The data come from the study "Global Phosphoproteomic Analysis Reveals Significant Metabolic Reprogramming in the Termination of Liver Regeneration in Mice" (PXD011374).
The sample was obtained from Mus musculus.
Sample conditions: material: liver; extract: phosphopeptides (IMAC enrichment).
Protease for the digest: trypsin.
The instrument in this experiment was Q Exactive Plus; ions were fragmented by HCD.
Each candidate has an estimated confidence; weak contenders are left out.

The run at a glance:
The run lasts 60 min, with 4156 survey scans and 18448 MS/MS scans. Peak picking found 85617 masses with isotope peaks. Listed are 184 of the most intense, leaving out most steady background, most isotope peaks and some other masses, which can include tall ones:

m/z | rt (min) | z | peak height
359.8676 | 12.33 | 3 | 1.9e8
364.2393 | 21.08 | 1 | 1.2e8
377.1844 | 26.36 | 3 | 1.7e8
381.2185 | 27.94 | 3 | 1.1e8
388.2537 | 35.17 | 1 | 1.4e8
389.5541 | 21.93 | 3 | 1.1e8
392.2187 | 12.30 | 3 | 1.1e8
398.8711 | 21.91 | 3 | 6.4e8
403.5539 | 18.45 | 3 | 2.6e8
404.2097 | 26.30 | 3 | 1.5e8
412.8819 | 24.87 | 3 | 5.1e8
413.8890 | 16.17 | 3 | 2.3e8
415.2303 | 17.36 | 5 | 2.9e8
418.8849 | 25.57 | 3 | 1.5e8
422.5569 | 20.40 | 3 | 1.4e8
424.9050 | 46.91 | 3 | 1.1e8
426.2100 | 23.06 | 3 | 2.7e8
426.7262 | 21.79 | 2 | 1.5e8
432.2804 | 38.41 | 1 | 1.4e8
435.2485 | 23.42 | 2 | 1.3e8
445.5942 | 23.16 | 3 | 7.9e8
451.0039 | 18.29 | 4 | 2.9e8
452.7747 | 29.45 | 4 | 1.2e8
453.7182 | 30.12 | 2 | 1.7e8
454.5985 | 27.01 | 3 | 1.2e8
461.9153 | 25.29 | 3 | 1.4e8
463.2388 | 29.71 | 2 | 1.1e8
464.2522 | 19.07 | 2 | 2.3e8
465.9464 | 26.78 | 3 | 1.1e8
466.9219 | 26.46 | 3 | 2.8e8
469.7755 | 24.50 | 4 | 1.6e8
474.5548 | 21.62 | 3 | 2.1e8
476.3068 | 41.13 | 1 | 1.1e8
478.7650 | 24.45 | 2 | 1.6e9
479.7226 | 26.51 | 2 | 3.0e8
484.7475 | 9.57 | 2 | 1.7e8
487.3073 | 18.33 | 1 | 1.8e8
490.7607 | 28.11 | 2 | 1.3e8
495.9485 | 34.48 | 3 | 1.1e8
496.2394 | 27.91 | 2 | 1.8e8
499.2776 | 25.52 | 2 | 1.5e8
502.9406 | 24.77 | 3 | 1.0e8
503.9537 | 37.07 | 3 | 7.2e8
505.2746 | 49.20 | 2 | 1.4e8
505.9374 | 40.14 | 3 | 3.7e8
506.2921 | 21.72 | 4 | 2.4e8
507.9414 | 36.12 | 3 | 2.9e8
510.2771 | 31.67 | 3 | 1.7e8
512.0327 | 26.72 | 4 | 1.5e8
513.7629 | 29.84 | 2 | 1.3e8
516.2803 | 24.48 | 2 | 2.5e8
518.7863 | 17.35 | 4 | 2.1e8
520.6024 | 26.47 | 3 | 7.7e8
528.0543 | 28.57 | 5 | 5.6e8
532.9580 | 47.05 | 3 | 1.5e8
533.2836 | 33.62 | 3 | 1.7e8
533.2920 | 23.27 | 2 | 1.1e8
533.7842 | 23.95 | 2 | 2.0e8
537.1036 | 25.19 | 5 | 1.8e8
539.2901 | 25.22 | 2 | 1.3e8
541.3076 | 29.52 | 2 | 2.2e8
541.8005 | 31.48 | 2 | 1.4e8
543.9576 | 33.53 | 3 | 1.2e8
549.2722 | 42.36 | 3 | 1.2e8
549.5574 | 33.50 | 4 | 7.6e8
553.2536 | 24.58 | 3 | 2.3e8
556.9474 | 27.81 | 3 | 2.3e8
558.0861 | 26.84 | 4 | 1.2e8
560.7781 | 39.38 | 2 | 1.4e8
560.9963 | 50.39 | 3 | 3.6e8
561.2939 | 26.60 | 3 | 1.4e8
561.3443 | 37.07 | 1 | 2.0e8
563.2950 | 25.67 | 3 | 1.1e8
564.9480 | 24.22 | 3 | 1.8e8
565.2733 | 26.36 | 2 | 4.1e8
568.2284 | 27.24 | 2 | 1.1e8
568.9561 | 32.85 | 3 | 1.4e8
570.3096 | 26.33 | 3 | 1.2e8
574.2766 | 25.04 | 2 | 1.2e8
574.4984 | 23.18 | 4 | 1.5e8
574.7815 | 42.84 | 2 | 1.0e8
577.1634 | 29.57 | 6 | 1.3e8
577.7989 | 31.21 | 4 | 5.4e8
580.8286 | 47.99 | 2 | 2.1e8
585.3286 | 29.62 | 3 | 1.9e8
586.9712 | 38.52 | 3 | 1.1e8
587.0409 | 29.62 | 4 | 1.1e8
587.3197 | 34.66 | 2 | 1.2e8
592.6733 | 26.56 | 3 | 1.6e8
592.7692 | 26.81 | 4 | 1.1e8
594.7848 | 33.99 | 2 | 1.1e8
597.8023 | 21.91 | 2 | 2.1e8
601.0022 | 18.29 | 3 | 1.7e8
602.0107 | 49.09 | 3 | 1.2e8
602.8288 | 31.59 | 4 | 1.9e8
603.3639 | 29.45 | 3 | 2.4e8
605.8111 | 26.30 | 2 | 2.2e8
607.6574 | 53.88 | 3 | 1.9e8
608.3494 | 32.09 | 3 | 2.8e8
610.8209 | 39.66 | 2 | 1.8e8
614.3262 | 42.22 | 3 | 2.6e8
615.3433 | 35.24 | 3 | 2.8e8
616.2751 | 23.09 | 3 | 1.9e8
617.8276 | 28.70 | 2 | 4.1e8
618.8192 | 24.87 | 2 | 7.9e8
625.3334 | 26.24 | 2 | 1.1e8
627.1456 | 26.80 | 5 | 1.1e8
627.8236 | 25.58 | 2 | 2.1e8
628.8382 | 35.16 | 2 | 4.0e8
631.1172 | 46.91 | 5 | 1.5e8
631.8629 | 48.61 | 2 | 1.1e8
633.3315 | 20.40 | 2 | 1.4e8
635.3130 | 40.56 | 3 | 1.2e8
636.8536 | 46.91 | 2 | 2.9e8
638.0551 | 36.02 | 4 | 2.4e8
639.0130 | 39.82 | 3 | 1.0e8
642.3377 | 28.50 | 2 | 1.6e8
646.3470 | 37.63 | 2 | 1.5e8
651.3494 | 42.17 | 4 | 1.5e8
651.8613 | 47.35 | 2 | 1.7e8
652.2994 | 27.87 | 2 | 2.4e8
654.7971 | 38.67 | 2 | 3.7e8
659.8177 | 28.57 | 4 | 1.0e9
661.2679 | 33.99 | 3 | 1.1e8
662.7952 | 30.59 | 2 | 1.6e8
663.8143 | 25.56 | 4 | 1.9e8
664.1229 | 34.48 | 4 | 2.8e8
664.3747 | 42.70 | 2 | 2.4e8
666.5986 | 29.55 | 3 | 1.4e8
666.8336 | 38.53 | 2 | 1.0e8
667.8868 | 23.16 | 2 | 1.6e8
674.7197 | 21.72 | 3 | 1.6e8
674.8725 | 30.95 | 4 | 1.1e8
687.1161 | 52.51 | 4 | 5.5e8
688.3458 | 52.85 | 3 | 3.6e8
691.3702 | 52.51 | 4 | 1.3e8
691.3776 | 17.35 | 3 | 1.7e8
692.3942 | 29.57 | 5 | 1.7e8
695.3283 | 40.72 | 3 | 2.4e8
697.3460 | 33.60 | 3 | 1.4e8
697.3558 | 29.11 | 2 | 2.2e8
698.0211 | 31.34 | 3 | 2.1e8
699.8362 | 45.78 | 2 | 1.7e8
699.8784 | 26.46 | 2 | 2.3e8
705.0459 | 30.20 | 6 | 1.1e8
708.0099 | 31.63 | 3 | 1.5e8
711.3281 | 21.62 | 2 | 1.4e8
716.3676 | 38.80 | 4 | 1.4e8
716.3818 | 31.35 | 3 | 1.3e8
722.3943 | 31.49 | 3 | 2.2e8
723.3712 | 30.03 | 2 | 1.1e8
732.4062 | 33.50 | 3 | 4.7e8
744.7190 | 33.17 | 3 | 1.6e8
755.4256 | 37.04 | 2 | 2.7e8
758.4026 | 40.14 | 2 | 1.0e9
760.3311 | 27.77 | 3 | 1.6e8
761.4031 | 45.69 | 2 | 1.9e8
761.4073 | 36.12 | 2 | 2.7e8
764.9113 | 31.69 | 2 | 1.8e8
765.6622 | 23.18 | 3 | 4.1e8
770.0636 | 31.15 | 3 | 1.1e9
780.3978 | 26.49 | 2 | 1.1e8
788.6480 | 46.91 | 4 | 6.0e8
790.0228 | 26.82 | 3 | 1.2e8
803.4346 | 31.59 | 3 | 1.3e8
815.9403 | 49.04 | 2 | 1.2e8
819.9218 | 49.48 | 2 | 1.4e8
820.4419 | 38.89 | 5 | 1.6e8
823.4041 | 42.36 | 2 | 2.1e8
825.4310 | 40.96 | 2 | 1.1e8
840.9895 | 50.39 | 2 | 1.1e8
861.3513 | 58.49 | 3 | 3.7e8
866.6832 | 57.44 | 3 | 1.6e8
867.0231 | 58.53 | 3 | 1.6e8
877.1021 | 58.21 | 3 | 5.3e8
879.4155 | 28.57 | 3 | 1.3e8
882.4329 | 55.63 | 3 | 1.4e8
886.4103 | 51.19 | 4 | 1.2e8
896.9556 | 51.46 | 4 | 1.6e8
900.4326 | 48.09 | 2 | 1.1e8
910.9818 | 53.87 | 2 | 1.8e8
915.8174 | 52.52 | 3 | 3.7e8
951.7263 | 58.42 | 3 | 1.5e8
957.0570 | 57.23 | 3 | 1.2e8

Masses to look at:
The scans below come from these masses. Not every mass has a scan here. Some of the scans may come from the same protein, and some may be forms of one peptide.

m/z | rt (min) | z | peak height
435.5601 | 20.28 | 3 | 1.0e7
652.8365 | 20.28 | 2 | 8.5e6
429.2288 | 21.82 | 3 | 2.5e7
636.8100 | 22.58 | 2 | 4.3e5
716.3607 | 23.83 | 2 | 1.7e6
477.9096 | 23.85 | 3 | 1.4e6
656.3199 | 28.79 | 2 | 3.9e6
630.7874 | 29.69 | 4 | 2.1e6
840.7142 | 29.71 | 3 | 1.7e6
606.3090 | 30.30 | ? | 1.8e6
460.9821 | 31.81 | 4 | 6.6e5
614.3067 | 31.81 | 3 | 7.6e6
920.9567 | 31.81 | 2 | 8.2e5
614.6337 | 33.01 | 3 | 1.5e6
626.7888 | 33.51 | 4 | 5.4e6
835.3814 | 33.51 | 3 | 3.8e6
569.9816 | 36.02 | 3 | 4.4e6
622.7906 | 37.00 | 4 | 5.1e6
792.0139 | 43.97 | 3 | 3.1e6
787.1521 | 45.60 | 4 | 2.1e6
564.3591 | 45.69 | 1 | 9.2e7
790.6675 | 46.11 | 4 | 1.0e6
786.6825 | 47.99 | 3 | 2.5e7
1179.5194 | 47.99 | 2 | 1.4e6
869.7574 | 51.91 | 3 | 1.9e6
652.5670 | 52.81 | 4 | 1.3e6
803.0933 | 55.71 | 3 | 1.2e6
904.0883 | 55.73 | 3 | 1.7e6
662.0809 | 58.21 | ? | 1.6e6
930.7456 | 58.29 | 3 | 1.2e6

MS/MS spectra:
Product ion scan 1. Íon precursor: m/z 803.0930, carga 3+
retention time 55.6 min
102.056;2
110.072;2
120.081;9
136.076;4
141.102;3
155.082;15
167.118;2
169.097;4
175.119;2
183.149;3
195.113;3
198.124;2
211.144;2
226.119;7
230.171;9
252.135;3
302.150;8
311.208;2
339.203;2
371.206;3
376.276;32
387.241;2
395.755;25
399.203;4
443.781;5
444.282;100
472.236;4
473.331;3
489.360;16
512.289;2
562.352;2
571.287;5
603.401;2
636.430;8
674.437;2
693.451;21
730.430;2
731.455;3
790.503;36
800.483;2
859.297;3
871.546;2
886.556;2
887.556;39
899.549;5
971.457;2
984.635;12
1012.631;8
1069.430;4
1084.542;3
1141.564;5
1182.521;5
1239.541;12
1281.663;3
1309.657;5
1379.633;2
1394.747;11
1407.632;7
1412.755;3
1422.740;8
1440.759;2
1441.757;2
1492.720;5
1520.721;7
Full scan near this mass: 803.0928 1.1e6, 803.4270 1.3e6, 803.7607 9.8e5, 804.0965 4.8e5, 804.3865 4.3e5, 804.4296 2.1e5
Matched peaks: {"376.28": "y_1 +K[TMT6plex]", "1407.63": "y_9", "1520.72": "y_10 +L", "887.56": "b_6", "971.46": "y_6-18", "110.07": "H immonium", "120.08": "F immonium", "230.17": "cleaved tag"}
Top hit: [TMT6plex]-ILFLNGLDM[Oxidation]RNC[Carbamidomethyl]SHDK[TMT6plex]
Match confidence: 55%
Next best: another sequence or form (45%)

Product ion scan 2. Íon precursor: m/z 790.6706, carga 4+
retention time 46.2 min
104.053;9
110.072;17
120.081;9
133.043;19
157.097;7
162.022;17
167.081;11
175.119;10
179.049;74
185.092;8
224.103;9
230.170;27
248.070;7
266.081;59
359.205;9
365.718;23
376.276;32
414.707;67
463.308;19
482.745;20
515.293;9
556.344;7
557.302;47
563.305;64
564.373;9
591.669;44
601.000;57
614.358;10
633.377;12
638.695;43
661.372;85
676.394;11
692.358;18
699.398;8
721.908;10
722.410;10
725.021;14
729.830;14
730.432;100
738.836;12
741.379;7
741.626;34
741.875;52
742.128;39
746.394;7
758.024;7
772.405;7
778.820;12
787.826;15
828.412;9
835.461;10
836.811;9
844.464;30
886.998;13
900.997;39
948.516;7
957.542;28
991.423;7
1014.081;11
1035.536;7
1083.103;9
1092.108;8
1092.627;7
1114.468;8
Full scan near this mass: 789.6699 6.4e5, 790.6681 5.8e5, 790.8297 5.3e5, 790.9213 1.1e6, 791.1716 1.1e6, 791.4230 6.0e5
Matched peaks: {"376.28": "y_1 +K[TMT6plex]", "463.31": "y_2 +S", "828.41": "y_5 +PST[Phospho]", "414.71": "y_5^2+", "614.36": "b_7^2+", "721.91": "b_9^2+ +SQ", "515.29": "b_10^3+ +T", "563.31": "b_12^3+ +SG", "901.00": "b_13^2+ +I", "601.00": "b_13^3+", "957.54": "b_14^2+ +L", "638.70": "b_14^3+", "1014.08": "b_15^2+ +L", "676.39": "b_15^3+", "633.38": "y_4-98", "730.43": "y_5-98", "365.72": "y_5-98^2+", "1035.54": "y_8-98", "1092.11": "b_17-18^2+", "157.10": "PS-28 internal", "167.08": "PS-18 internal", "185.09": "PS internal", "104.05": "M immonium", "110.07": "H immonium", "230.17": "cleaved tag", "722.41": "b_9^2+ M+1"}
Top hit: [TMT6plex]-K[TMT6plex]TDLSSHSQTSGILLSSMPST[Phospho]SK[TMT6plex]
Match confidence: 55%
Next best: [TMT6plex]-K[TMT6plex]TDLSSHSQTSGILLSSMPS[Phospho]TSK[TMT6plex] (40%)

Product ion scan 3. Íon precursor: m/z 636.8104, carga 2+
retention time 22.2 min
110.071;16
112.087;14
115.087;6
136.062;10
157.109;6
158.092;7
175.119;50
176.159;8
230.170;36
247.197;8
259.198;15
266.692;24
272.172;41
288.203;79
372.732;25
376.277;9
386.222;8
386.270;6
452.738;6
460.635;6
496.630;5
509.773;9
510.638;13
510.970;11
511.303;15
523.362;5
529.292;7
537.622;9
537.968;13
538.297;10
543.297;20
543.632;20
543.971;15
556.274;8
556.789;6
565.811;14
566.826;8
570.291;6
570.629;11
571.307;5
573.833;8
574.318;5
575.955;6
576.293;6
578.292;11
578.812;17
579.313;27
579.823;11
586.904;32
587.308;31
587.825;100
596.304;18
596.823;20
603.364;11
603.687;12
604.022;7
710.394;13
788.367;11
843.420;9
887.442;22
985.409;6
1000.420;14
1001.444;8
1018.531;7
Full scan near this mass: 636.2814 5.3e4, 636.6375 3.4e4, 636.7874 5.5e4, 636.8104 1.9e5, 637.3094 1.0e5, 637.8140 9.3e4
Matched peaks: {"175.12": "y_1 +R", "288.20": "y_2 +L", "386.27": "b_1 +[TMT6plex]-R", "985.41": "b_6", "157.11": "y_1-18", "158.09": "y_1-17", "887.44": "b_6-98", "587.83": "parent-98^2+", "112.09": "R-17 immonium", "230.17": "cleaved tag"}
Top hit: [TMT6plex]-RTS[Phospho]SEDLR
Match confidence: 10%
Next best: [TMT6plex]-RTSS[Phospho]EDLR (10%); [TMT6plex]-RT[Phospho]SSEDLR (10%); another sequence or form (70%)

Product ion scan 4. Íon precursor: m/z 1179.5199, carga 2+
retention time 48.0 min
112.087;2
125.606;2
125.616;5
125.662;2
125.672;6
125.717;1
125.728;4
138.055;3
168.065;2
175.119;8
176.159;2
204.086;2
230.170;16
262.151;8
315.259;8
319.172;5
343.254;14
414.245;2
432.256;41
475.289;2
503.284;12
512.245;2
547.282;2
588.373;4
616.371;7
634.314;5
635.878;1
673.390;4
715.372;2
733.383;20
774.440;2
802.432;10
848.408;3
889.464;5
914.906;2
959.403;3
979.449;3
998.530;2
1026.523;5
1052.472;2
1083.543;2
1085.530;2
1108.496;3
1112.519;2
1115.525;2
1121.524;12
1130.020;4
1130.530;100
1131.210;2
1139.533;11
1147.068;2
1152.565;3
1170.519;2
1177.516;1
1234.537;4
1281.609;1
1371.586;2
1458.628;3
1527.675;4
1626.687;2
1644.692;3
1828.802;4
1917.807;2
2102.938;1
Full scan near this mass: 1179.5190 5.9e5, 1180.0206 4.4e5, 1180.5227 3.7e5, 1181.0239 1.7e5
Matched peaks: {"175.12": "y_1 +R", "262.15": "y_2 +S", "319.17": "y_3 +G", "432.26": "y_4 +L", "547.28": "y_5 +D", "634.31": "y_6 +S", "733.38": "y_7 +V", "848.41": "y_8 +D", "979.45": "y_9 +M", "1108.50": "y_10 +E", "343.25": "b_1 +[TMT6plex]-I", "503.28": "b_2 +C[Carbamidomethyl]", "616.37": "b_3 +I", "673.39": "b_4 +G", "802.43": "b_5 +E", "889.46": "b_6 +S", "1026.52": "b_7 +H", "1083.54": "b_8 +G", "414.25": "y_4-18", "715.37": "y_7-18", "1177.52": "y_11-98", "1234.54": "y_12-98", "1371.59": "y_13-98", "1458.63": "y_14-98", "1644.69": "y_16-98", "1917.81": "y_18-98", "959.40": "y_18-98^2+", "1152.57": "b_9-98", "1281.61": "b_10-98", "1527.68": "b_12-98", "1828.80": "b_15-98", "914.91": "b_15-98^2+", "315.26": "a_1", "475.29": "a_2", "588.37": "a_3", "774.44": "a_5", "998.53": "a_7", "1130.53": "parent-98^2+", "1170.52": "parent-18^2+", "112.09": "R-17 immonium", "230.17": "cleaved tag"}
Top hit: [TMT6plex]-IC[Carbamidomethyl]IGESHGS[Phospho]EMDVSDLGSR
Match confidence: 99%

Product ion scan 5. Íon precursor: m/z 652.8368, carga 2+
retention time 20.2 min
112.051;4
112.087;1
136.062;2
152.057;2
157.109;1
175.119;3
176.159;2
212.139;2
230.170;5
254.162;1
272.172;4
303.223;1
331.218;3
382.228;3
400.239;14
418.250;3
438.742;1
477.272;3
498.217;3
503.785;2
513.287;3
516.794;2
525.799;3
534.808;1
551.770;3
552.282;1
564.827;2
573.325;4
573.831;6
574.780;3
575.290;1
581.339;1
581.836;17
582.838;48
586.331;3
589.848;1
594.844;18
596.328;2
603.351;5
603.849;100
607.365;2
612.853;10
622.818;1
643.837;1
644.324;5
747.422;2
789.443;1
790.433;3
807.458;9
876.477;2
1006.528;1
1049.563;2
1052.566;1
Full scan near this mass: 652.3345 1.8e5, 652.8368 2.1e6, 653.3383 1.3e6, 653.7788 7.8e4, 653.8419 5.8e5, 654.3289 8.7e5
Matched peaks: {"175.12": "y_1 +R", "272.17": "y_2 +P", "807.46": "y_8", "331.22": "b_1 +[TMT6plex]-T", "498.22": "b_2 +S[Phospho]", "157.11": "y_1-18", "254.16": "y_2-18", "790.43": "y_8-17", "876.48": "y_9-98", "438.74": "y_9-98^2+", "400.24": "b_2-98", "516.79": "b_9-98^2+", "303.22": "a_1", "603.85": "parent-98^2+", "643.84": "parent-18^2+", "644.32": "parent-17^2+", "112.09": "R-17 immonium", "230.17": "cleaved tag"}
Top hit: [TMT6plex]-TS[Phospho]PGPAGRPR
Match confidence: 90%

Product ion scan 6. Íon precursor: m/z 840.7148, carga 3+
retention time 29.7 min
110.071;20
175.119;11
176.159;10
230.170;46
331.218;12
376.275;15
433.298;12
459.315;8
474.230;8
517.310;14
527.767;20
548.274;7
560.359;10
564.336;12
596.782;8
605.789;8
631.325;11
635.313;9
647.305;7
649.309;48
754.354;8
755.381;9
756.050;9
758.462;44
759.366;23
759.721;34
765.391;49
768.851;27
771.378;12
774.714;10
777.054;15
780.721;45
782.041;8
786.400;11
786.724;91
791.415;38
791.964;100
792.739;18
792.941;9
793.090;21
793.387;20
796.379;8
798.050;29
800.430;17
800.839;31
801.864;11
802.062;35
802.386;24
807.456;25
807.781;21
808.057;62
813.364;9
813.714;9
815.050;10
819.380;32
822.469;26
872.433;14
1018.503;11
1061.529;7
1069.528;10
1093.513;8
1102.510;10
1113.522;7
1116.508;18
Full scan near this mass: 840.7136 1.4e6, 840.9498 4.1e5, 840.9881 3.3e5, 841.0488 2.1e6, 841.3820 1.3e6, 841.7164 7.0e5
Matched peaks: {"376.28": "y_1 +K[TMT6plex]", "331.22": "b_1 +[TMT6plex]-T", "527.77": "b_6^2+", "649.31": "b_8^2+ +QD", "459.32": "y_2-64", "560.36": "y_3-64", "758.46": "y_5-64", "765.39": "b_4-18", "808.06": "parent-98^3+", "819.38": "parent-64^3+", "110.07": "H immonium", "230.17": "cleaved tag"}
Top hit: [TMT6plex]-TWHERDQDM[Oxidation]SS[Phospho]PTTM[Oxidation]K[TMT6plex]
Match confidence: 60%
Next best: [TMT6plex]-TWHERDQDM[Oxidation]S[Phospho]SPTTM[Oxidation]K[TMT6plex] (25%); another sequence or form (15%)

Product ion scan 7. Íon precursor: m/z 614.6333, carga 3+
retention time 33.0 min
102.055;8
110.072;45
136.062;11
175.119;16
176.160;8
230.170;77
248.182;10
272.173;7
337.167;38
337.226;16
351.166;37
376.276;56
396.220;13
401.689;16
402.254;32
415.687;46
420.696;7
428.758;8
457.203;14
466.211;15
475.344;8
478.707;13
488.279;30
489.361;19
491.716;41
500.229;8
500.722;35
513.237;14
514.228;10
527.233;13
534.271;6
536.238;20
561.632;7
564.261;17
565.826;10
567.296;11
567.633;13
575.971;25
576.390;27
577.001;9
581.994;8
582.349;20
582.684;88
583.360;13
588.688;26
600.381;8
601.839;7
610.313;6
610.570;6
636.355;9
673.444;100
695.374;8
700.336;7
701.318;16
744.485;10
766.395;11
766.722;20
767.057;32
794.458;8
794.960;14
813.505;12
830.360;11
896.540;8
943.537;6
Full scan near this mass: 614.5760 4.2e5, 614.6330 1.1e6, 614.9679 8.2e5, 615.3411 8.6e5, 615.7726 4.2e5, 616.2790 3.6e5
Matched peaks: {"376.28": "y_1 +K[TMT6plex]", "489.36": "y_2 +L", "576.39": "y_3 +S", "673.44": "y_4 +P", "337.23": "y_4^2+", "744.49": "y_5 +A", "564.26": "b_3 +[TMT6plex]-SC[Carbamidomethyl]S", "701.32": "b_4 +H", "351.17": "b_4^2+", "830.36": "b_5 +Q[Deamidated]", "415.69": "b_5^2+", "813.51": "y_6-18", "457.20": "b_6-98^2+", "500.72": "b_7-98^2+", "536.24": "b_8-98^2+", "110.07": "H immonium", "230.17": "cleaved tag"}
Top hit: [TMT6plex]-SC[Carbamidomethyl]SHQ[Deamidated]T[Phospho]SAPSLK[TMT6plex]
Match confidence: 80%
Next best: another sequence or form (20%)

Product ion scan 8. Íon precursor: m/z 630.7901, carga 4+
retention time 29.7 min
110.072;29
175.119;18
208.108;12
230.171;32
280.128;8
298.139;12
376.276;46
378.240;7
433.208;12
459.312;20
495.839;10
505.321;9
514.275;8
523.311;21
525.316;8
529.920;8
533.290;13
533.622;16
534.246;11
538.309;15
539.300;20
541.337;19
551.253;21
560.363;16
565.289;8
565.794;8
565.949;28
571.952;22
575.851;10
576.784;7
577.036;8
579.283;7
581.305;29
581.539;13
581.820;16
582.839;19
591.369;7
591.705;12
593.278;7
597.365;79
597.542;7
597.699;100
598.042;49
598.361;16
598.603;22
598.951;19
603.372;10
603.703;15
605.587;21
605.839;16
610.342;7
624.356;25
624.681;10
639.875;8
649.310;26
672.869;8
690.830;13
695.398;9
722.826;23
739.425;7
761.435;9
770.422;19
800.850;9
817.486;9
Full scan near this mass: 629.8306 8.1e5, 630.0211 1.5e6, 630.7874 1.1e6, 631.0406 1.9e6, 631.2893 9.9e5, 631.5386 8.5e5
Matched peaks: {"376.28": "y_1 +K[TMT6plex]", "523.31": "y_2 +M[Oxidation]", "624.36": "y_3 +T", "649.31": "b_8^2+", "433.21": "b_8^3+", "722.83": "b_9^2+ +M[Oxidation]", "459.31": "y_2-64", "560.36": "y_3-64", "800.85": "b_11-98^2+", "110.07": "H immonium", "230.17": "cleaved tag"}
Top hit: [TMT6plex]-TWHERDQDM[Oxidation]SS[Phospho]PTTM[Oxidation]K[TMT6plex]
Match confidence: 70%
Next best: [TMT6plex]-TWHERDQDM[Oxidation]S[Phospho]SPTTM[Oxidation]K[TMT6plex] (15%); another sequence or form (15%)

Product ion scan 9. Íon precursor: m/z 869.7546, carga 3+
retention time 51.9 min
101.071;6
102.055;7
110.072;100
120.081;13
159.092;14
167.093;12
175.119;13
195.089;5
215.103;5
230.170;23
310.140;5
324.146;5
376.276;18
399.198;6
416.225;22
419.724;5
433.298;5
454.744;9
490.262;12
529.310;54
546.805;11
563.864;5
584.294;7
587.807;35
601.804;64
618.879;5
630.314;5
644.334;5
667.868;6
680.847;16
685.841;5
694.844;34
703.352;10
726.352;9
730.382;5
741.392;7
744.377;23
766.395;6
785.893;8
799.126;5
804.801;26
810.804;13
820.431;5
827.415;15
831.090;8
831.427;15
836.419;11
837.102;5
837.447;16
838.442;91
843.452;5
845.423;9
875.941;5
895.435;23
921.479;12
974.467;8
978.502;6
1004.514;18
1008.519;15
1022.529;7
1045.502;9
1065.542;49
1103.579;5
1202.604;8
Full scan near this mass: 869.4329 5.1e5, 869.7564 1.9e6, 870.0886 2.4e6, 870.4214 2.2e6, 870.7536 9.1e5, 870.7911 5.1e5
Matched peaks: {"175.12": "y_1 +R", "416.23": "y_4 +PGS", "529.31": "y_5 +I", "644.33": "y_6 +D", "741.39": "y_7 +P", "838.44": "y_8 +P", "419.72": "y_8^2+", "766.40": "b_6", "895.44": "b_7 +E", "1008.52": "b_8 +L", "1065.54": "b_9 +G", "1202.60": "b_10 +H", "601.80": "b_10^2+", "694.84": "b_11^2+ +W", "744.38": "b_12^2+ +V", "399.20": "y_4-17", "820.43": "y_8-18", "921.48": "y_9-98", "1022.53": "y_10-98", "685.84": "b_11-18^2+", "785.89": "b_13-18^2+", "836.42": "b_14-98^2+", "837.10": "parent-98^3+", "167.09": "GH-28 internal", "195.09": "GH internal", "310.14": "PPD internal", "324.15": "HW internal", "102.06": "E immonium", "110.07": "H immonium", "120.08": "F immonium", "159.09": "W immonium", "230.17": "cleaved tag"}
Top hit: [TMT6plex]-SFGSGTELGHWVTT[Phospho]PPDIPGSR
Match confidence: 85%
Next best: [TMT6plex]-SFGSGTELGHWVT[Phospho]TPPDIPGSR (15%)

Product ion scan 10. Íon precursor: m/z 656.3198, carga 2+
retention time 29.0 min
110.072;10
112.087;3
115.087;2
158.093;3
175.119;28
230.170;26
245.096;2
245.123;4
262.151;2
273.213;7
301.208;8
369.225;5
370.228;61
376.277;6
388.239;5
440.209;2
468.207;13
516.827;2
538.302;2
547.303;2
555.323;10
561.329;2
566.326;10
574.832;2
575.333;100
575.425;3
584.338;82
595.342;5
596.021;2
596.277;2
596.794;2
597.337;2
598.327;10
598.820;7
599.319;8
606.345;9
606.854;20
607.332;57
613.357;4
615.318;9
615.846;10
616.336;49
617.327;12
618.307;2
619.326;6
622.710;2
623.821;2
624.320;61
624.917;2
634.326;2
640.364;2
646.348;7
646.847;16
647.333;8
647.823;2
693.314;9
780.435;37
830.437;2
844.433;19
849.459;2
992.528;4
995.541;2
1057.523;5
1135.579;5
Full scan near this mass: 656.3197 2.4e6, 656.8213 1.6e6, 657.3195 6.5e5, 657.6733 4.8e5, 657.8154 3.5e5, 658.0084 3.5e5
Matched peaks: {"175.12": "y_1 +R", "262.15": "y_2 +S", "619.33": "y_5 +PM[Oxidation]I", "844.43": "y_7 +PQ", "301.21": "b_1 +[TMT6plex]-A", "468.21": "b_2 +S[Phospho]", "693.31": "b_4 +PQ", "158.09": "y_1-17", "245.12": "y_2-17", "555.32": "y_5-64", "780.44": "y_7-64", "370.23": "b_2-98", "595.34": "b_4-98", "273.21": "a_1", "440.21": "a_2", "607.33": "parent-98^2+", "624.32": "parent-64^2+", "112.09": "R-17 immonium", "230.17": "cleaved tag"}
Top hit: [TMT6plex]-AS[Phospho]PQPM[Oxidation]ISR
Match confidence: 99%

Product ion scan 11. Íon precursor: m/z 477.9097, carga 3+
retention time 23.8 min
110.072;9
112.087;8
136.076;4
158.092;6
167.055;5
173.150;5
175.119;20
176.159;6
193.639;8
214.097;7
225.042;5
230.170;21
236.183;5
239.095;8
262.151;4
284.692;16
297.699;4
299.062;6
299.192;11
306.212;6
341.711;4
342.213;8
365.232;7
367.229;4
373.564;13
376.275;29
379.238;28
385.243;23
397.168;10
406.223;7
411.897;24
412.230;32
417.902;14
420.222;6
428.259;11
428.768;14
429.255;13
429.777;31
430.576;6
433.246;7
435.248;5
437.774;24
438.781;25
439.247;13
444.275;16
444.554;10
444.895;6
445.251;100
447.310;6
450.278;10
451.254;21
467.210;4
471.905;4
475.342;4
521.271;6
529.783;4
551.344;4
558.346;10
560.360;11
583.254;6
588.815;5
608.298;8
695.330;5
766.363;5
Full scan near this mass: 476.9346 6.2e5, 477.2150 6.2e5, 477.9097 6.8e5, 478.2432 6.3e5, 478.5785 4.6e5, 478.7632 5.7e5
Matched peaks: {"175.12": "y_1 +R", "420.22": "y_4 +GST", "521.27": "y_5 +T", "608.30": "y_6 +S", "695.33": "y_7 +S", "766.36": "y_8 +A", "193.64": "b_1^2+ +[TMT6plex]-R", "158.09": "y_1-17", "284.69": "b_3-98^2+", "445.25": "parent-98^3+", "471.91": "parent-18^3+", "112.09": "R-17 immonium", "230.17": "cleaved tag"}
Top hit: [TMT6plex]-RLS[Phospho]ASSTGSTR
Match confidence: 99%

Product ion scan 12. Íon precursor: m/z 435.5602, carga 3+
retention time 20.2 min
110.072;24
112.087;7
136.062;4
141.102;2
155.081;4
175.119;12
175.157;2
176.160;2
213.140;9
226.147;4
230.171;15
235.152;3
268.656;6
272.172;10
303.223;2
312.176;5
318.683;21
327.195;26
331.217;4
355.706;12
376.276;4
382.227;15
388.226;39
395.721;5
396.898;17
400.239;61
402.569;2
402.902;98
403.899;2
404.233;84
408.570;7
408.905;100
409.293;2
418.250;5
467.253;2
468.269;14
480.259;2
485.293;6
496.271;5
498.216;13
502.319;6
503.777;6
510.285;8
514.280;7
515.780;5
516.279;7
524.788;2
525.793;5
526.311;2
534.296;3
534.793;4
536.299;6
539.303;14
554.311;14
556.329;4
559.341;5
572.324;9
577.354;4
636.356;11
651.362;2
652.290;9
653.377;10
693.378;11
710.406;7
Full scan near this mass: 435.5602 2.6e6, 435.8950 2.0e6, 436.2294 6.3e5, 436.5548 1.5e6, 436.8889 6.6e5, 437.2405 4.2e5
Same neutral mass as scan 5, at another charge and at about the same time. Shared peaks include scan 5's b_1, b_2, y_1 and y_2.
Matched peaks: {"175.12": "y_1 +R", "272.17": "y_2 +P", "485.29": "y_4 +GR", "556.33": "y_5 +A", "653.38": "y_6 +P", "327.20": "y_6^2+", "710.41": "y_7 +G", "355.71": "y_7^2+", "404.23": "y_8^2+ +P", "331.22": "b_1 +[TMT6plex]-T", "498.22": "b_2 +S[Phospho]", "652.29": "b_4 +PG", "468.27": "y_4-17", "539.30": "y_5-17", "636.36": "y_6-17", "318.68": "y_6-17^2+", "693.38": "y_7-17", "395.72": "y_8-17^2+", "400.24": "b_2-98", "554.31": "b_4-98", "651.36": "b_5-98", "303.22": "a_1", "402.90": "parent-98^3+", "155.08": "PG internal", "112.09": "R-17 immonium", "230.17": "cleaved tag"}
Top hit: [TMT6plex]-TS[Phospho]PGPAGRPR
Match confidence: 98%

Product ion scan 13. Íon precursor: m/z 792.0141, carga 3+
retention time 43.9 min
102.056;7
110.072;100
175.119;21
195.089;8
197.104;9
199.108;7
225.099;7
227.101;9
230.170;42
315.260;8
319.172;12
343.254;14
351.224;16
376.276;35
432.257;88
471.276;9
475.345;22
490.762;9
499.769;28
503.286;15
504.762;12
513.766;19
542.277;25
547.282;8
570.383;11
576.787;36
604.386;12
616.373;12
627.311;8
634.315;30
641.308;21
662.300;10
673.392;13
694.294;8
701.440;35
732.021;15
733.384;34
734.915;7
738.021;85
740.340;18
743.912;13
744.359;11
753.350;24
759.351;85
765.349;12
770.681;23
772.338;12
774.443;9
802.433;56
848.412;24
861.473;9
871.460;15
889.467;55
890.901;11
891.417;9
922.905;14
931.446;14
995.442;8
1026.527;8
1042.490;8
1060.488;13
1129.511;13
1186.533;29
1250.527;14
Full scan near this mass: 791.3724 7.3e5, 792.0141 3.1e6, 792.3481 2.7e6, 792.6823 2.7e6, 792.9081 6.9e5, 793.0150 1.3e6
Against scan 4, this peptide measures about 16.00 Da heavier. Shared peaks include that scan's b_7, y_1, y_3, y_4, y_5, y_6, y_7 and y_8. Shifted by that mass: scan 4's y_9 to 995.44.
Matched peaks: {"175.12": "y_1 +R", "319.17": "y_3 +GS", "432.26": "y_4 +L", "547.28": "y_5 +D", "634.32": "y_6 +S", "733.38": "y_7 +V", "848.41": "y_8 +D", "995.44": "y_9 +M[Oxidation]", "343.25": "b_1 +[TMT6plex]-I", "503.29": "b_2 +C[Carbamidomethyl]", "616.37": "b_3 +I", "673.39": "b_4 +G", "802.43": "b_5 +E", "889.47": "b_6 +S", "1026.53": "b_7 +H", "513.77": "b_7^2+", "542.28": "b_8^2+ +G", "931.45": "y_9-64", "1060.49": "y_10-64", "694.29": "y_13-98^2+", "871.46": "b_6-18", "504.76": "b_7-18^2+", "576.79": "b_9-98^2+", "641.31": "b_10-98^2+", "772.34": "b_12-98^2+", "922.91": "b_15-98^2+", "315.26": "a_1", "774.44": "a_5", "861.47": "a_6", "759.35": "parent-98^3+", "770.68": "parent-64^3+", "195.09": "HG internal", "197.10": "SH-28 internal", "225.10": "SH internal", "102.06": "E immonium", "110.07": "H immonium", "230.17": "cleaved tag"}
Top hit: [TMT6plex]-IC[Carbamidomethyl]IGESHGS[Phospho]EM[Oxidation]DVSDLGSR
Match confidence: 99%

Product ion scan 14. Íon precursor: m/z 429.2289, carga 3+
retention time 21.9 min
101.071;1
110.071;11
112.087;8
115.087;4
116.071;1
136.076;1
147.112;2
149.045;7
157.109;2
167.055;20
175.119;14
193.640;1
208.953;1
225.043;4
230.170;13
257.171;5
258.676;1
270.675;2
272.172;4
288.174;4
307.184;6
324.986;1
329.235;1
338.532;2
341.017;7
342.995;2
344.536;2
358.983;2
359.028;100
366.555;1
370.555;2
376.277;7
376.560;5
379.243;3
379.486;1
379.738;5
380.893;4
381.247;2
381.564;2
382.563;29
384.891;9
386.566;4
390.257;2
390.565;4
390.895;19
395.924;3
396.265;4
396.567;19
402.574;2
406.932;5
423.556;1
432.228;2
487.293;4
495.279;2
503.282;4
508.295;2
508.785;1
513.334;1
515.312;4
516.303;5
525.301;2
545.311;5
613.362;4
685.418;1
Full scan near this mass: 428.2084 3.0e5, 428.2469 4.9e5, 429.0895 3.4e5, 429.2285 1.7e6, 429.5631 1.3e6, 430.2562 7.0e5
Matched peaks: nothing assigned
Top hit: unidentified

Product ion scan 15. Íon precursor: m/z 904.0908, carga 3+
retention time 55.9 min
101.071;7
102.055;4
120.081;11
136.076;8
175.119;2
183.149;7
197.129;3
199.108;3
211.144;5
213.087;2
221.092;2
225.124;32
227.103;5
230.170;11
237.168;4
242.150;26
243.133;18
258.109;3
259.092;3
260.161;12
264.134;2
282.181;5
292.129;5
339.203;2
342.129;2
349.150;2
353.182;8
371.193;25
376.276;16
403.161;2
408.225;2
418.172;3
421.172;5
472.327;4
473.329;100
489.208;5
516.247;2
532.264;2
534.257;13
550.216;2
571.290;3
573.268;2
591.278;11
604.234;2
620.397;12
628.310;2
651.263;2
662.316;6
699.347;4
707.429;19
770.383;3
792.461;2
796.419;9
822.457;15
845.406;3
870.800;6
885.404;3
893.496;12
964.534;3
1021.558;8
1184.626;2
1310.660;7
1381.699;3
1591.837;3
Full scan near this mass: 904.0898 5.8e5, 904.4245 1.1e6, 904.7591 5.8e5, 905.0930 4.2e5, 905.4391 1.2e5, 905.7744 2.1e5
Matched peaks: {"376.28": "y_1 +K[TMT6plex]", "473.33": "y_2 +P", "237.17": "y_2^2+", "620.40": "y_3 +F", "707.43": "y_4 +S", "822.46": "y_5 +D", "893.50": "y_6 +A", "964.53": "y_7 +A", "1021.56": "y_8 +G", "1184.63": "y_9 +Y", "845.41": "y_14^2+", "243.13": "b_2 +[Acetyl]-SL", "371.19": "b_3 +Q", "534.26": "b_4 +Y", "591.28": "b_5 +G", "662.32": "b_6 +A", "1310.66": "y_11-98", "1381.70": "y_12-98", "1591.84": "y_14-98", "796.42": "y_14-98^2+", "225.12": "b_2-18", "353.18": "b_3-18", "516.25": "b_4-18", "573.27": "b_5-18", "102.06": "a_1", "183.15": "PL-28 internal", "199.11": "TP internal", "211.14": "PL internal", "221.09": "YG internal", "242.15": "LQ internal", "258.11": "GAE internal", "259.09": "EE internal", "264.13": "QY-28 internal", "282.18": "PLA internal", "292.13": "QY internal", "339.20": "PLAG internal", "349.15": "QYG internal", "421.17": "YGAE internal", "101.07": "Q immonium", "120.08": "F immonium", "136.08": "Y immonium", "230.17": "cleaved tag"}
Top hit: [Acetyl]-SLQYGAEETPLAGS[Phospho]YGAADSFPK[TMT6plex]
Match confidence: 99%

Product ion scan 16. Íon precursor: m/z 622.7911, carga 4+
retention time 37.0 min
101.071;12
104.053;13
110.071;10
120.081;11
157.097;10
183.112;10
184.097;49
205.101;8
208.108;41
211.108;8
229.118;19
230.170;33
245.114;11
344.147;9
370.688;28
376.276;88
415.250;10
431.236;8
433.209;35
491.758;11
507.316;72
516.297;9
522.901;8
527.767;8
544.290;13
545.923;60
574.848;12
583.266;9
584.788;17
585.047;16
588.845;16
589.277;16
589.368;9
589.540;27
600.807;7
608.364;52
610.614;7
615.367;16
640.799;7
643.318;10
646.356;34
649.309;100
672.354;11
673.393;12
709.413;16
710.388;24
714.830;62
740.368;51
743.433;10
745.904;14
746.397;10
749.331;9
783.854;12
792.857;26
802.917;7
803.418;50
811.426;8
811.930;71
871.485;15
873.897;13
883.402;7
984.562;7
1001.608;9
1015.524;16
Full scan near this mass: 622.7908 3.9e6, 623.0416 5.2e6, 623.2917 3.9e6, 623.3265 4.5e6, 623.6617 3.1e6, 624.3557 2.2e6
Matched peaks: {"376.28": "y_1 +K[TMT6plex]", "507.32": "y_2 +M", "608.36": "y_3 +T", "709.41": "y_4 +T", "527.77": "b_6^2+", "649.31": "b_8^2+ +QD", "433.21": "b_8^3+", "714.83": "b_9^2+ +M", "640.80": "b_8-17^2+", "792.86": "b_11-98^2+", "101.07": "Q immonium", "104.05": "M immonium", "110.07": "H immonium", "230.17": "cleaved tag"}
Top hit: [TMT6plex]-TWHERDQDMSS[Phospho]PTTMK[TMT6plex]
Match confidence: 70%
Next best: [TMT6plex]-TWHERDQDMS[Phospho]SPTTMK[TMT6plex] (30%)

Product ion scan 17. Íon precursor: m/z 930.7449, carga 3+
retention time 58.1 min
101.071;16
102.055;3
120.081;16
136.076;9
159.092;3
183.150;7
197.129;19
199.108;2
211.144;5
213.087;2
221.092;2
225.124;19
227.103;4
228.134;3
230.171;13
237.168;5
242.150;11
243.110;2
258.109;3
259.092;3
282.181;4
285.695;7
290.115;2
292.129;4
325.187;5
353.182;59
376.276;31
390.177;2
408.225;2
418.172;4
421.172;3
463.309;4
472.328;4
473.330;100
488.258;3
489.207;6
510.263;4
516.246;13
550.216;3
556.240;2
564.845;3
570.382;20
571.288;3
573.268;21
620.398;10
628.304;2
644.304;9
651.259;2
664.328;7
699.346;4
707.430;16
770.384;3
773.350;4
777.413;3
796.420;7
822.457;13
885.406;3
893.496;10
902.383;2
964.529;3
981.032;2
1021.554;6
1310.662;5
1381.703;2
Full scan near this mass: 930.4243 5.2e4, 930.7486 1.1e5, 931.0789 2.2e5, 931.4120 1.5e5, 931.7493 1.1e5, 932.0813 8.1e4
Compared with scan 15, the neutral mass is about 79.96 Da heavier. Shared peaks include that scan's y_2, y_2^2+, y_3, y_4, y_5, y_6, y_7 and y_8.
Matched peaks: {"376.28": "y_1 +K[TMT6plex]", "473.33": "y_2 +P", "237.17": "y_2^2+", "620.40": "y_3 +F", "707.43": "y_4 +S", "822.46": "y_5 +D", "893.50": "y_6 +A", "964.53": "y_7 +A", "1021.55": "y_8 +G", "1310.66": "y_11-98", "1381.70": "y_12-98", "796.42": "y_14-98^2+", "225.12": "b_2-98", "353.18": "b_3-98", "516.25": "b_4-98", "573.27": "b_5-98", "644.30": "b_6-98", "773.35": "b_7-98", "902.38": "b_8-98", "183.15": "PL-28 internal", "199.11": "TP internal", "211.14": "PL internal", "221.09": "YG internal", "242.15": "LQ internal", "258.11": "GAE internal", "259.09": "EE internal", "282.18": "PLA internal", "292.13": "QY internal", "421.17": "YGAE internal", "101.07": "Q immonium", "102.06": "E immonium", "120.08": "F immonium", "136.08": "Y immonium", "230.17": "cleaved tag"}
Top hit: [Acetyl]-S[Phospho]LQYGAEETPLAGS[Phospho]YGAADSFPK[TMT6plex]
Match confidence: 98%

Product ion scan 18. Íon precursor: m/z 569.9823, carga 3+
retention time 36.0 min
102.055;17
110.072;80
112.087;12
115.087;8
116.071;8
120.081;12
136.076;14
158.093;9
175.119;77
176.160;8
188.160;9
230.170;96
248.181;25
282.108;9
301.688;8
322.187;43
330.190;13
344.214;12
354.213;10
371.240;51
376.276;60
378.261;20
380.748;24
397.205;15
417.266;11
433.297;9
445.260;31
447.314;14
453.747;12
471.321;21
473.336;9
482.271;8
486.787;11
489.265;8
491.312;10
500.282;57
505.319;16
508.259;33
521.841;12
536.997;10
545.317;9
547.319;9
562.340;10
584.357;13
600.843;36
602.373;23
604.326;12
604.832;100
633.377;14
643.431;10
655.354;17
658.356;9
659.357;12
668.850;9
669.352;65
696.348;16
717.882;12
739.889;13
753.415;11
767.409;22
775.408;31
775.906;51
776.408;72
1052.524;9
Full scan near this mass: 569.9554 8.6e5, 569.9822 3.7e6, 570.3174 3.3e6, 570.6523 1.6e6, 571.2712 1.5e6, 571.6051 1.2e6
Matched peaks: {"175.12": "y_1 +R", "371.24": "y_3 +PV", "500.28": "y_4 +E", "486.79": "y_6^2+ +K[TMT6plex]D", "600.84": "y_8^2+ +VE", "658.36": "y_9^2+ +D", "508.26": "b_2 +[TMT6plex]-YD", "547.32": "b_5^2+ +VEK[TMT6plex]", "604.83": "b_6^2+ +D", "669.35": "b_7^2+ +E", "717.88": "b_8^2+ +P", "767.41": "b_9^2+ +V", "158.09": "y_1-17", "354.21": "y_3-17", "482.27": "y_4-18", "102.06": "E immonium", "112.09": "R-17 immonium", "136.08": "Y immonium", "230.17": "cleaved tag"}
Top hit: [TMT6plex]-YDVEK[TMT6plex]DEPVR
Match confidence: 99%

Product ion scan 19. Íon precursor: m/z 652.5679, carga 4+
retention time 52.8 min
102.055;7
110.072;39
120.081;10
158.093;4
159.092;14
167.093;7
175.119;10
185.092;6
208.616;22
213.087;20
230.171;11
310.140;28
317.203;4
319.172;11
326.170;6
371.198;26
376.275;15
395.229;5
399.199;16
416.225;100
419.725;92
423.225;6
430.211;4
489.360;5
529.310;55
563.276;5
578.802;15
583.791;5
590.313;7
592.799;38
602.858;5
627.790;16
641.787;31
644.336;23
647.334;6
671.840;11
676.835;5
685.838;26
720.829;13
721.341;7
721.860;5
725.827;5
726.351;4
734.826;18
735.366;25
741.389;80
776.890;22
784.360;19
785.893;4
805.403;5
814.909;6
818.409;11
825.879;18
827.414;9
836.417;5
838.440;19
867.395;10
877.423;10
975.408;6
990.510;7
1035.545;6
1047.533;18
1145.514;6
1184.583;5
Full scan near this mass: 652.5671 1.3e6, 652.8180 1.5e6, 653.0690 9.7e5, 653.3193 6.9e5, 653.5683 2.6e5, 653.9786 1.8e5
Same neutral mass as scan 9, in a different charge state. A modification may sit on another residue here, which would move the fragments between the two sites. Shared peaks include scan 9's y_1, y_4, y_5, y_6, y_7, y_8 and y_8^2+.
Matched peaks: {"175.12": "y_1 +R", "319.17": "y_3 +GS", "416.23": "y_4 +P", "208.62": "y_4^2+", "529.31": "y_5 +I", "644.34": "y_6 +D", "741.39": "y_7 +P", "371.20": "y_7^2+", "838.44": "y_8 +P", "419.73": "y_8^2+", "317.20": "b_1 +[TMT6plex]-S", "975.41": "b_7", "1145.51": "b_9 +LG", "641.79": "b_10^2+ +H", "734.83": "b_11^2+ +W", "784.36": "b_12^2+ +V", "158.09": "y_1-17", "399.20": "y_4-17", "590.31": "b_4-98", "647.33": "b_5-98", "877.42": "b_7-98", "990.51": "b_8-98", "1047.53": "b_9-98", "1184.58": "b_10-98", "592.80": "b_10-98^2+", "685.84": "b_11-98^2+", "725.83": "b_11-18^2+", "735.37": "b_12-98^2+", "785.89": "b_13-98^2+", "825.88": "b_13-18^2+", "836.42": "b_14-98^2+", "185.09": "PD-28 internal", "213.09": "PD internal", "310.14": "PPD internal", "326.17": "PDI internal", "423.23": "PPDI internal", "102.06": "E immonium", "110.07": "H immonium", "120.08": "F immonium", "159.09": "W immonium", "230.17": "cleaved tag"}
Top hit: [TMT6plex]-SFGS[Phospho]GTELGHWVTTPPDIPGSR
Match confidence: 60%
Next best: [TMT6plex]-S[Phospho]FGSGTELGHWVTTPPDIPGSR (30%); [TMT6plex]-SFGSGT[Phospho]ELGHWVTTPPDIPGSR (10%)

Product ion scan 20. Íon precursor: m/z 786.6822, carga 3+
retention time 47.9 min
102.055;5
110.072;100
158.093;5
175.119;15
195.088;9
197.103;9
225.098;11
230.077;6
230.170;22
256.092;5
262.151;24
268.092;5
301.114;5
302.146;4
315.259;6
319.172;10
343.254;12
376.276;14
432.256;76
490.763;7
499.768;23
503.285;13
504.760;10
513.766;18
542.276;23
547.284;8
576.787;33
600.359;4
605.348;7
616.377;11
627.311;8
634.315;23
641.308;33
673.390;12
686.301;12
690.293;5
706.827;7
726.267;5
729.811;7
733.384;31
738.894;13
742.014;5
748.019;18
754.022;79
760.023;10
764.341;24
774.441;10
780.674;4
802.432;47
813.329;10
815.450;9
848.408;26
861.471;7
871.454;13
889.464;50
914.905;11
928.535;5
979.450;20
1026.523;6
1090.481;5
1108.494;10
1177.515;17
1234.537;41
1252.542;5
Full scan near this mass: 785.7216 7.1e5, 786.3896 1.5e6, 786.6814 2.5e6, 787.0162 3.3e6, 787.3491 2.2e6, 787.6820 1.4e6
The same neutral mass as scan 4, in a different charge state and at about the same time. Shared peaks include scan 4's y_3, y_4, y_5, y_6, y_7, y_8, y_9 and y_10.
Matched peaks: {"175.12": "y_1 +R", "262.15": "y_2 +S", "319.17": "y_3 +G", "432.26": "y_4 +L", "547.28": "y_5 +D", "634.32": "y_6 +S", "733.38": "y_7 +V", "848.41": "y_8 +D", "979.45": "y_9 +M", "1108.49": "y_10 +E", "343.25": "b_1 +[TMT6plex]-I", "503.29": "b_2 +C[Carbamidomethyl]", "673.39": "b_4 +IG", "802.43": "b_5 +E", "889.46": "b_6 +S", "1026.52": "b_7 +H", "513.77": "b_7^2+", "542.28": "b_8^2+ +G", "690.29": "b_10^2+ +S[Phospho]E", "813.33": "b_12^2+ +MD", "158.09": "y_1-17", "302.15": "y_3-17", "1090.48": "y_10-18", "1177.52": "y_11-98", "1234.54": "y_12-98", "686.30": "y_13-98^2+", "729.81": "y_14-98^2+", "871.45": "b_6-18", "504.76": "b_7-18^2+", "576.79": "b_9-98^2+", "641.31": "b_10-98^2+", "706.83": "b_11-98^2+", "764.34": "b_12-98^2+", "914.91": "b_15-98^2+", "315.26": "a_1", "774.44": "a_5", "861.47": "a_6", "754.02": "parent-98^3+", "780.67": "parent-18^3+", "195.09": "HG internal", "197.10": "SH-28 internal", "225.10": "SH internal", "102.06": "E immonium", "110.07": "H immonium", "230.17": "cleaved tag"}
Top hit: [TMT6plex]-IC[Carbamidomethyl]IGESHGS[Phospho]EMDVSDLGSR
Match confidence: 99%

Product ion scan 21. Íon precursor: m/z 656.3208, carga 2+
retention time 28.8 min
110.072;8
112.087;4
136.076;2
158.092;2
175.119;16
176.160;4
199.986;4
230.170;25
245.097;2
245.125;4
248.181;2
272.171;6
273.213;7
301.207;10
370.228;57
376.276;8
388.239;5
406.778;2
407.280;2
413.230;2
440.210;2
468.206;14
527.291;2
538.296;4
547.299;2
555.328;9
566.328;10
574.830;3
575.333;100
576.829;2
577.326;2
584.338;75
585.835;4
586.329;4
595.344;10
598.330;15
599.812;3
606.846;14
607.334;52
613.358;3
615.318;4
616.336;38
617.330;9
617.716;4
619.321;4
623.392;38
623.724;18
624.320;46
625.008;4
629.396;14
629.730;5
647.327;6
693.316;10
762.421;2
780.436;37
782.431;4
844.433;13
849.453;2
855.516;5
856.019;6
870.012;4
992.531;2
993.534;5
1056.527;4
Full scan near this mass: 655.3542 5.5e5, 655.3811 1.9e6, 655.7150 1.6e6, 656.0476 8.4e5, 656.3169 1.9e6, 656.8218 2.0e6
Same precursor as scan 10 and at about the same time. The peaks in common include scan 10's b_1, b_2, b_4, y_1, y_5 and y_7.
Matched peaks: {"175.12": "y_1 +R", "619.32": "y_5", "844.43": "y_7 +PQ", "301.21": "b_1 +[TMT6plex]-A", "468.21": "b_2 +S[Phospho]", "693.32": "b_4 +PQ", "158.09": "y_1-17", "245.13": "y_2-17", "555.33": "y_5-64", "780.44": "y_7-64", "370.23": "b_2-98", "595.34": "b_4-98", "273.21": "a_1", "440.21": "a_2", "607.33": "parent-98^2+", "624.32": "parent-64^2+", "112.09": "R-17 immonium", "230.17": "cleaved tag"}
Top hit: [TMT6plex]-AS[Phospho]PQPM[Oxidation]ISR
Match confidence: 99%

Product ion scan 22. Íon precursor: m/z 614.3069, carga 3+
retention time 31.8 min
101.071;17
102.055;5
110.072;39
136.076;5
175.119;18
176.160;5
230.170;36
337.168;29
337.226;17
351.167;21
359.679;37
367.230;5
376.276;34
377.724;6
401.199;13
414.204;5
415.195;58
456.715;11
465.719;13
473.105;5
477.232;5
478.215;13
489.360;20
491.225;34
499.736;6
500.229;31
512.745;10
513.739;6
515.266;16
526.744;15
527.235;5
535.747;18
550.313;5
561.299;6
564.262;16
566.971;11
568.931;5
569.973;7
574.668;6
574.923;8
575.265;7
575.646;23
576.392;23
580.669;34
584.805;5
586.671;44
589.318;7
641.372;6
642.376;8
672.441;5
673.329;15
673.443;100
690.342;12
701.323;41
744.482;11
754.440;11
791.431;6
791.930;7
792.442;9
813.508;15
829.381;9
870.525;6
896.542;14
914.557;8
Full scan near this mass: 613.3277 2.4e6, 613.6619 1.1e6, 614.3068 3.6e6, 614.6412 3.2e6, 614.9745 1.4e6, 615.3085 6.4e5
Matched peaks: {"376.28": "y_1 +K[TMT6plex]", "489.36": "y_2 +L", "576.39": "y_3 +S", "673.44": "y_4 +P", "337.23": "y_4^2+", "744.48": "y_5 +A", "477.23": "b_2 +[TMT6plex]-SC[Carbamidomethyl]", "564.26": "b_3 +S", "701.32": "b_4 +H", "351.17": "b_4^2+", "829.38": "b_5 +Q", "415.20": "b_5^2+", "465.72": "b_6^2+ +T", "813.51": "y_6-98", "914.56": "y_7-98", "456.72": "b_6-18^2+", "500.23": "b_7-98^2+", "535.75": "b_8-98^2+", "673.33": "a_4", "101.07": "Q immonium", "110.07": "H immonium", "230.17": "cleaved tag"}
Top hit: [TMT6plex]-SC[Carbamidomethyl]SHQTS[Phospho]APSLK[TMT6plex]
Match confidence: 90%
Next best: [TMT6plex]-SC[Carbamidomethyl]SHQT[Phospho]SAPSLK[TMT6plex] (5%)

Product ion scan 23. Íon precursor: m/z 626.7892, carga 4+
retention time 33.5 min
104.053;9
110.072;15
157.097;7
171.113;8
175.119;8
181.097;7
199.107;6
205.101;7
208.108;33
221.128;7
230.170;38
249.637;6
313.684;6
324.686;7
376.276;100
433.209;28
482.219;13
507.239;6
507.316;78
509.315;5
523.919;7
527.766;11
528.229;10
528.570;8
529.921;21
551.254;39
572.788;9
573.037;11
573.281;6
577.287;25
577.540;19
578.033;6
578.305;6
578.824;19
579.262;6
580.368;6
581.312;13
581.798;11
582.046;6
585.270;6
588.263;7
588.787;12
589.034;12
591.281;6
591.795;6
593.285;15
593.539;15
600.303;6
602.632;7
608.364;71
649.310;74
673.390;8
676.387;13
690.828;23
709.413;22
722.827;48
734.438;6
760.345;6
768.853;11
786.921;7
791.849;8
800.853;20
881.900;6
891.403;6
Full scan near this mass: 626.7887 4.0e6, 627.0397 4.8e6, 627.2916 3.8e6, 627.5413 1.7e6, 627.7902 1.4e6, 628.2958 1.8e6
Matched peaks: {"376.28": "y_1 +K[TMT6plex]", "507.32": "y_2 +M", "608.36": "y_3 +T", "709.41": "y_4 +T", "527.77": "b_6^2+", "591.80": "b_7^2+ +Q", "649.31": "b_8^2+ +D", "433.21": "b_8^3+", "722.83": "b_9^2+ +M[Oxidation]", "482.22": "b_9^3+", "800.85": "b_11-98^2+", "171.11": "PT-28 internal", "181.10": "PT-18 internal", "199.11": "PT internal", "104.05": "M immonium", "110.07": "H immonium", "230.17": "cleaved tag"}
Top hit: [TMT6plex]-TWHERDQDM[Oxidation]SS[Phospho]PTTMK[TMT6plex]
Match confidence: 85%
Next best: [TMT6plex]-TWHERDQDM[Oxidation]S[Phospho]SPTTMK[TMT6plex] (15%)

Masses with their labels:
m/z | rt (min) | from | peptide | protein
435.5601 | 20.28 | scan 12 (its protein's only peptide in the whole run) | [TMT6plex]-TS[Phospho]PGPAGRPR | Noc2l (rests on one peptide)
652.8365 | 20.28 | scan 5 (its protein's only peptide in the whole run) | [TMT6plex]-TS[Phospho]PGPAGRPR | Noc2l (rests on one peptide)
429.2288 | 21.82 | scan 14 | unknown | -
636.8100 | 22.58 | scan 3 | [TMT6plex]-RTS[Phospho]SEDLR (only a guess) | Slain2, if the peptide is right
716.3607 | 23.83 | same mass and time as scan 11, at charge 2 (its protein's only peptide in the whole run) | [TMT6plex]-RLS[Phospho]ASSTGSTR | Bcar1 (rests on one peptide)
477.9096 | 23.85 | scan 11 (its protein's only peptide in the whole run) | [TMT6plex]-RLS[Phospho]ASSTGSTR | Bcar1 (rests on one peptide)
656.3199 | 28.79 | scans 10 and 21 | [TMT6plex]-AS[Phospho]PQPM[Oxidation]ISR | Slain2
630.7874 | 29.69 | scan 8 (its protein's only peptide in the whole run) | [TMT6plex]-TWHERDQDM[Oxidation]SS[Phospho]PTTM[Oxidation]K[TMT6plex] (site uncertain) | Nfib (rests on one peptide)
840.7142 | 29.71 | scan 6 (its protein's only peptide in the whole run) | [TMT6plex]-TWHERDQDM[Oxidation]SS[Phospho]PTTM[Oxidation]K[TMT6plex] (site uncertain) | Nfib (rests on one peptide)
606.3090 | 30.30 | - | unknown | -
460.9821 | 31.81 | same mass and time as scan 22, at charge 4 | [TMT6plex]-SC[Carbamidomethyl]SHQTS[Phospho]APSLK[TMT6plex] (site uncertain) | Rragc
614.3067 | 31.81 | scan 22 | [TMT6plex]-SC[Carbamidomethyl]SHQTS[Phospho]APSLK[TMT6plex] (site uncertain) | Rragc
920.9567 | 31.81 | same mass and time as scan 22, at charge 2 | [TMT6plex]-SC[Carbamidomethyl]SHQTS[Phospho]APSLK[TMT6plex] (site uncertain) | Rragc
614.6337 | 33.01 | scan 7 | [TMT6plex]-SC[Carbamidomethyl]SHQ[Deamidated]T[Phospho]SAPSLK[TMT6plex] (uncertain) | Rragc, if the peptide is right
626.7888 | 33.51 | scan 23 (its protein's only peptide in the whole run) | [TMT6plex]-TWHERDQDM[Oxidation]SS[Phospho]PTTMK[TMT6plex] (site uncertain) | Nfib (rests on one peptide)
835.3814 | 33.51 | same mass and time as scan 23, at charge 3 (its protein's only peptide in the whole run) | [TMT6plex]-TWHERDQDM[Oxidation]SS[Phospho]PTTMK[TMT6plex] (site uncertain) | Nfib (rests on one peptide)
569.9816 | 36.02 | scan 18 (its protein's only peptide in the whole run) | [TMT6plex]-YDVEK[TMT6plex]DEPVR | Slc27a2 (rests on one peptide)
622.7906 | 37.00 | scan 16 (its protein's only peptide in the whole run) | [TMT6plex]-TWHERDQDMSS[Phospho]PTTMK[TMT6plex] (site uncertain) | Nfib (rests on one peptide)
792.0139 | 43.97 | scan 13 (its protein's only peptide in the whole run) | [TMT6plex]-IC[Carbamidomethyl]IGESHGS[Phospho]EM[Oxidation]DVSDLGSR | Sigirr (rests on one peptide)
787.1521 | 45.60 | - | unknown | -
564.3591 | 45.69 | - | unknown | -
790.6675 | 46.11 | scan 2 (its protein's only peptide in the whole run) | [TMT6plex]-K[TMT6plex]TDLSSHSQTSGILLSSMPST[Phospho]SK[TMT6plex] (site uncertain) | Adgre1 (rests on one peptide)
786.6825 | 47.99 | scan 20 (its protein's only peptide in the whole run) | [TMT6plex]-IC[Carbamidomethyl]IGESHGS[Phospho]EMDVSDLGSR | Sigirr (rests on one peptide)
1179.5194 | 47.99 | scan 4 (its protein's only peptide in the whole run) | [TMT6plex]-IC[Carbamidomethyl]IGESHGS[Phospho]EMDVSDLGSR | Sigirr (rests on one peptide)
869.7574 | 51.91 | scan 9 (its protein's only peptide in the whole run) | [TMT6plex]-SFGSGTELGHWVTT[Phospho]PPDIPGSR (site uncertain) | Slc25a46 (rests on one peptide)
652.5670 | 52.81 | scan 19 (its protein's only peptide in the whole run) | [TMT6plex]-SFGS[Phospho]GTELGHWVTTPPDIPGSR (site uncertain) | Slc25a46 (rests on one peptide)
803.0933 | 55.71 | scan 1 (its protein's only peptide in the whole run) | [TMT6plex]-ILFLNGLDM[Oxidation]RNC[Carbamidomethyl]SHDK[TMT6plex] (uncertain) | Grid2ip, if the peptide is right (rests on one peptide)
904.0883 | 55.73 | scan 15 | [Acetyl]-SLQYGAEETPLAGS[Phospho]YGAADSFPK[TMT6plex] | Rragc
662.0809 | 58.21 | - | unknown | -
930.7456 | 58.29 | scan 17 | [Acetyl]-S[Phospho]LQYGAEETPLAGS[Phospho]YGAADSFPK[TMT6plex] | Rragc

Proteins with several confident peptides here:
- Scans 15, 17 and 22: 2 peptides of Ras-related GTP-binding protein C (Rragc, Q99K70). These scans cover residues 2-24 and 375-386 of its 398 residues. Scan 7 may belong here too.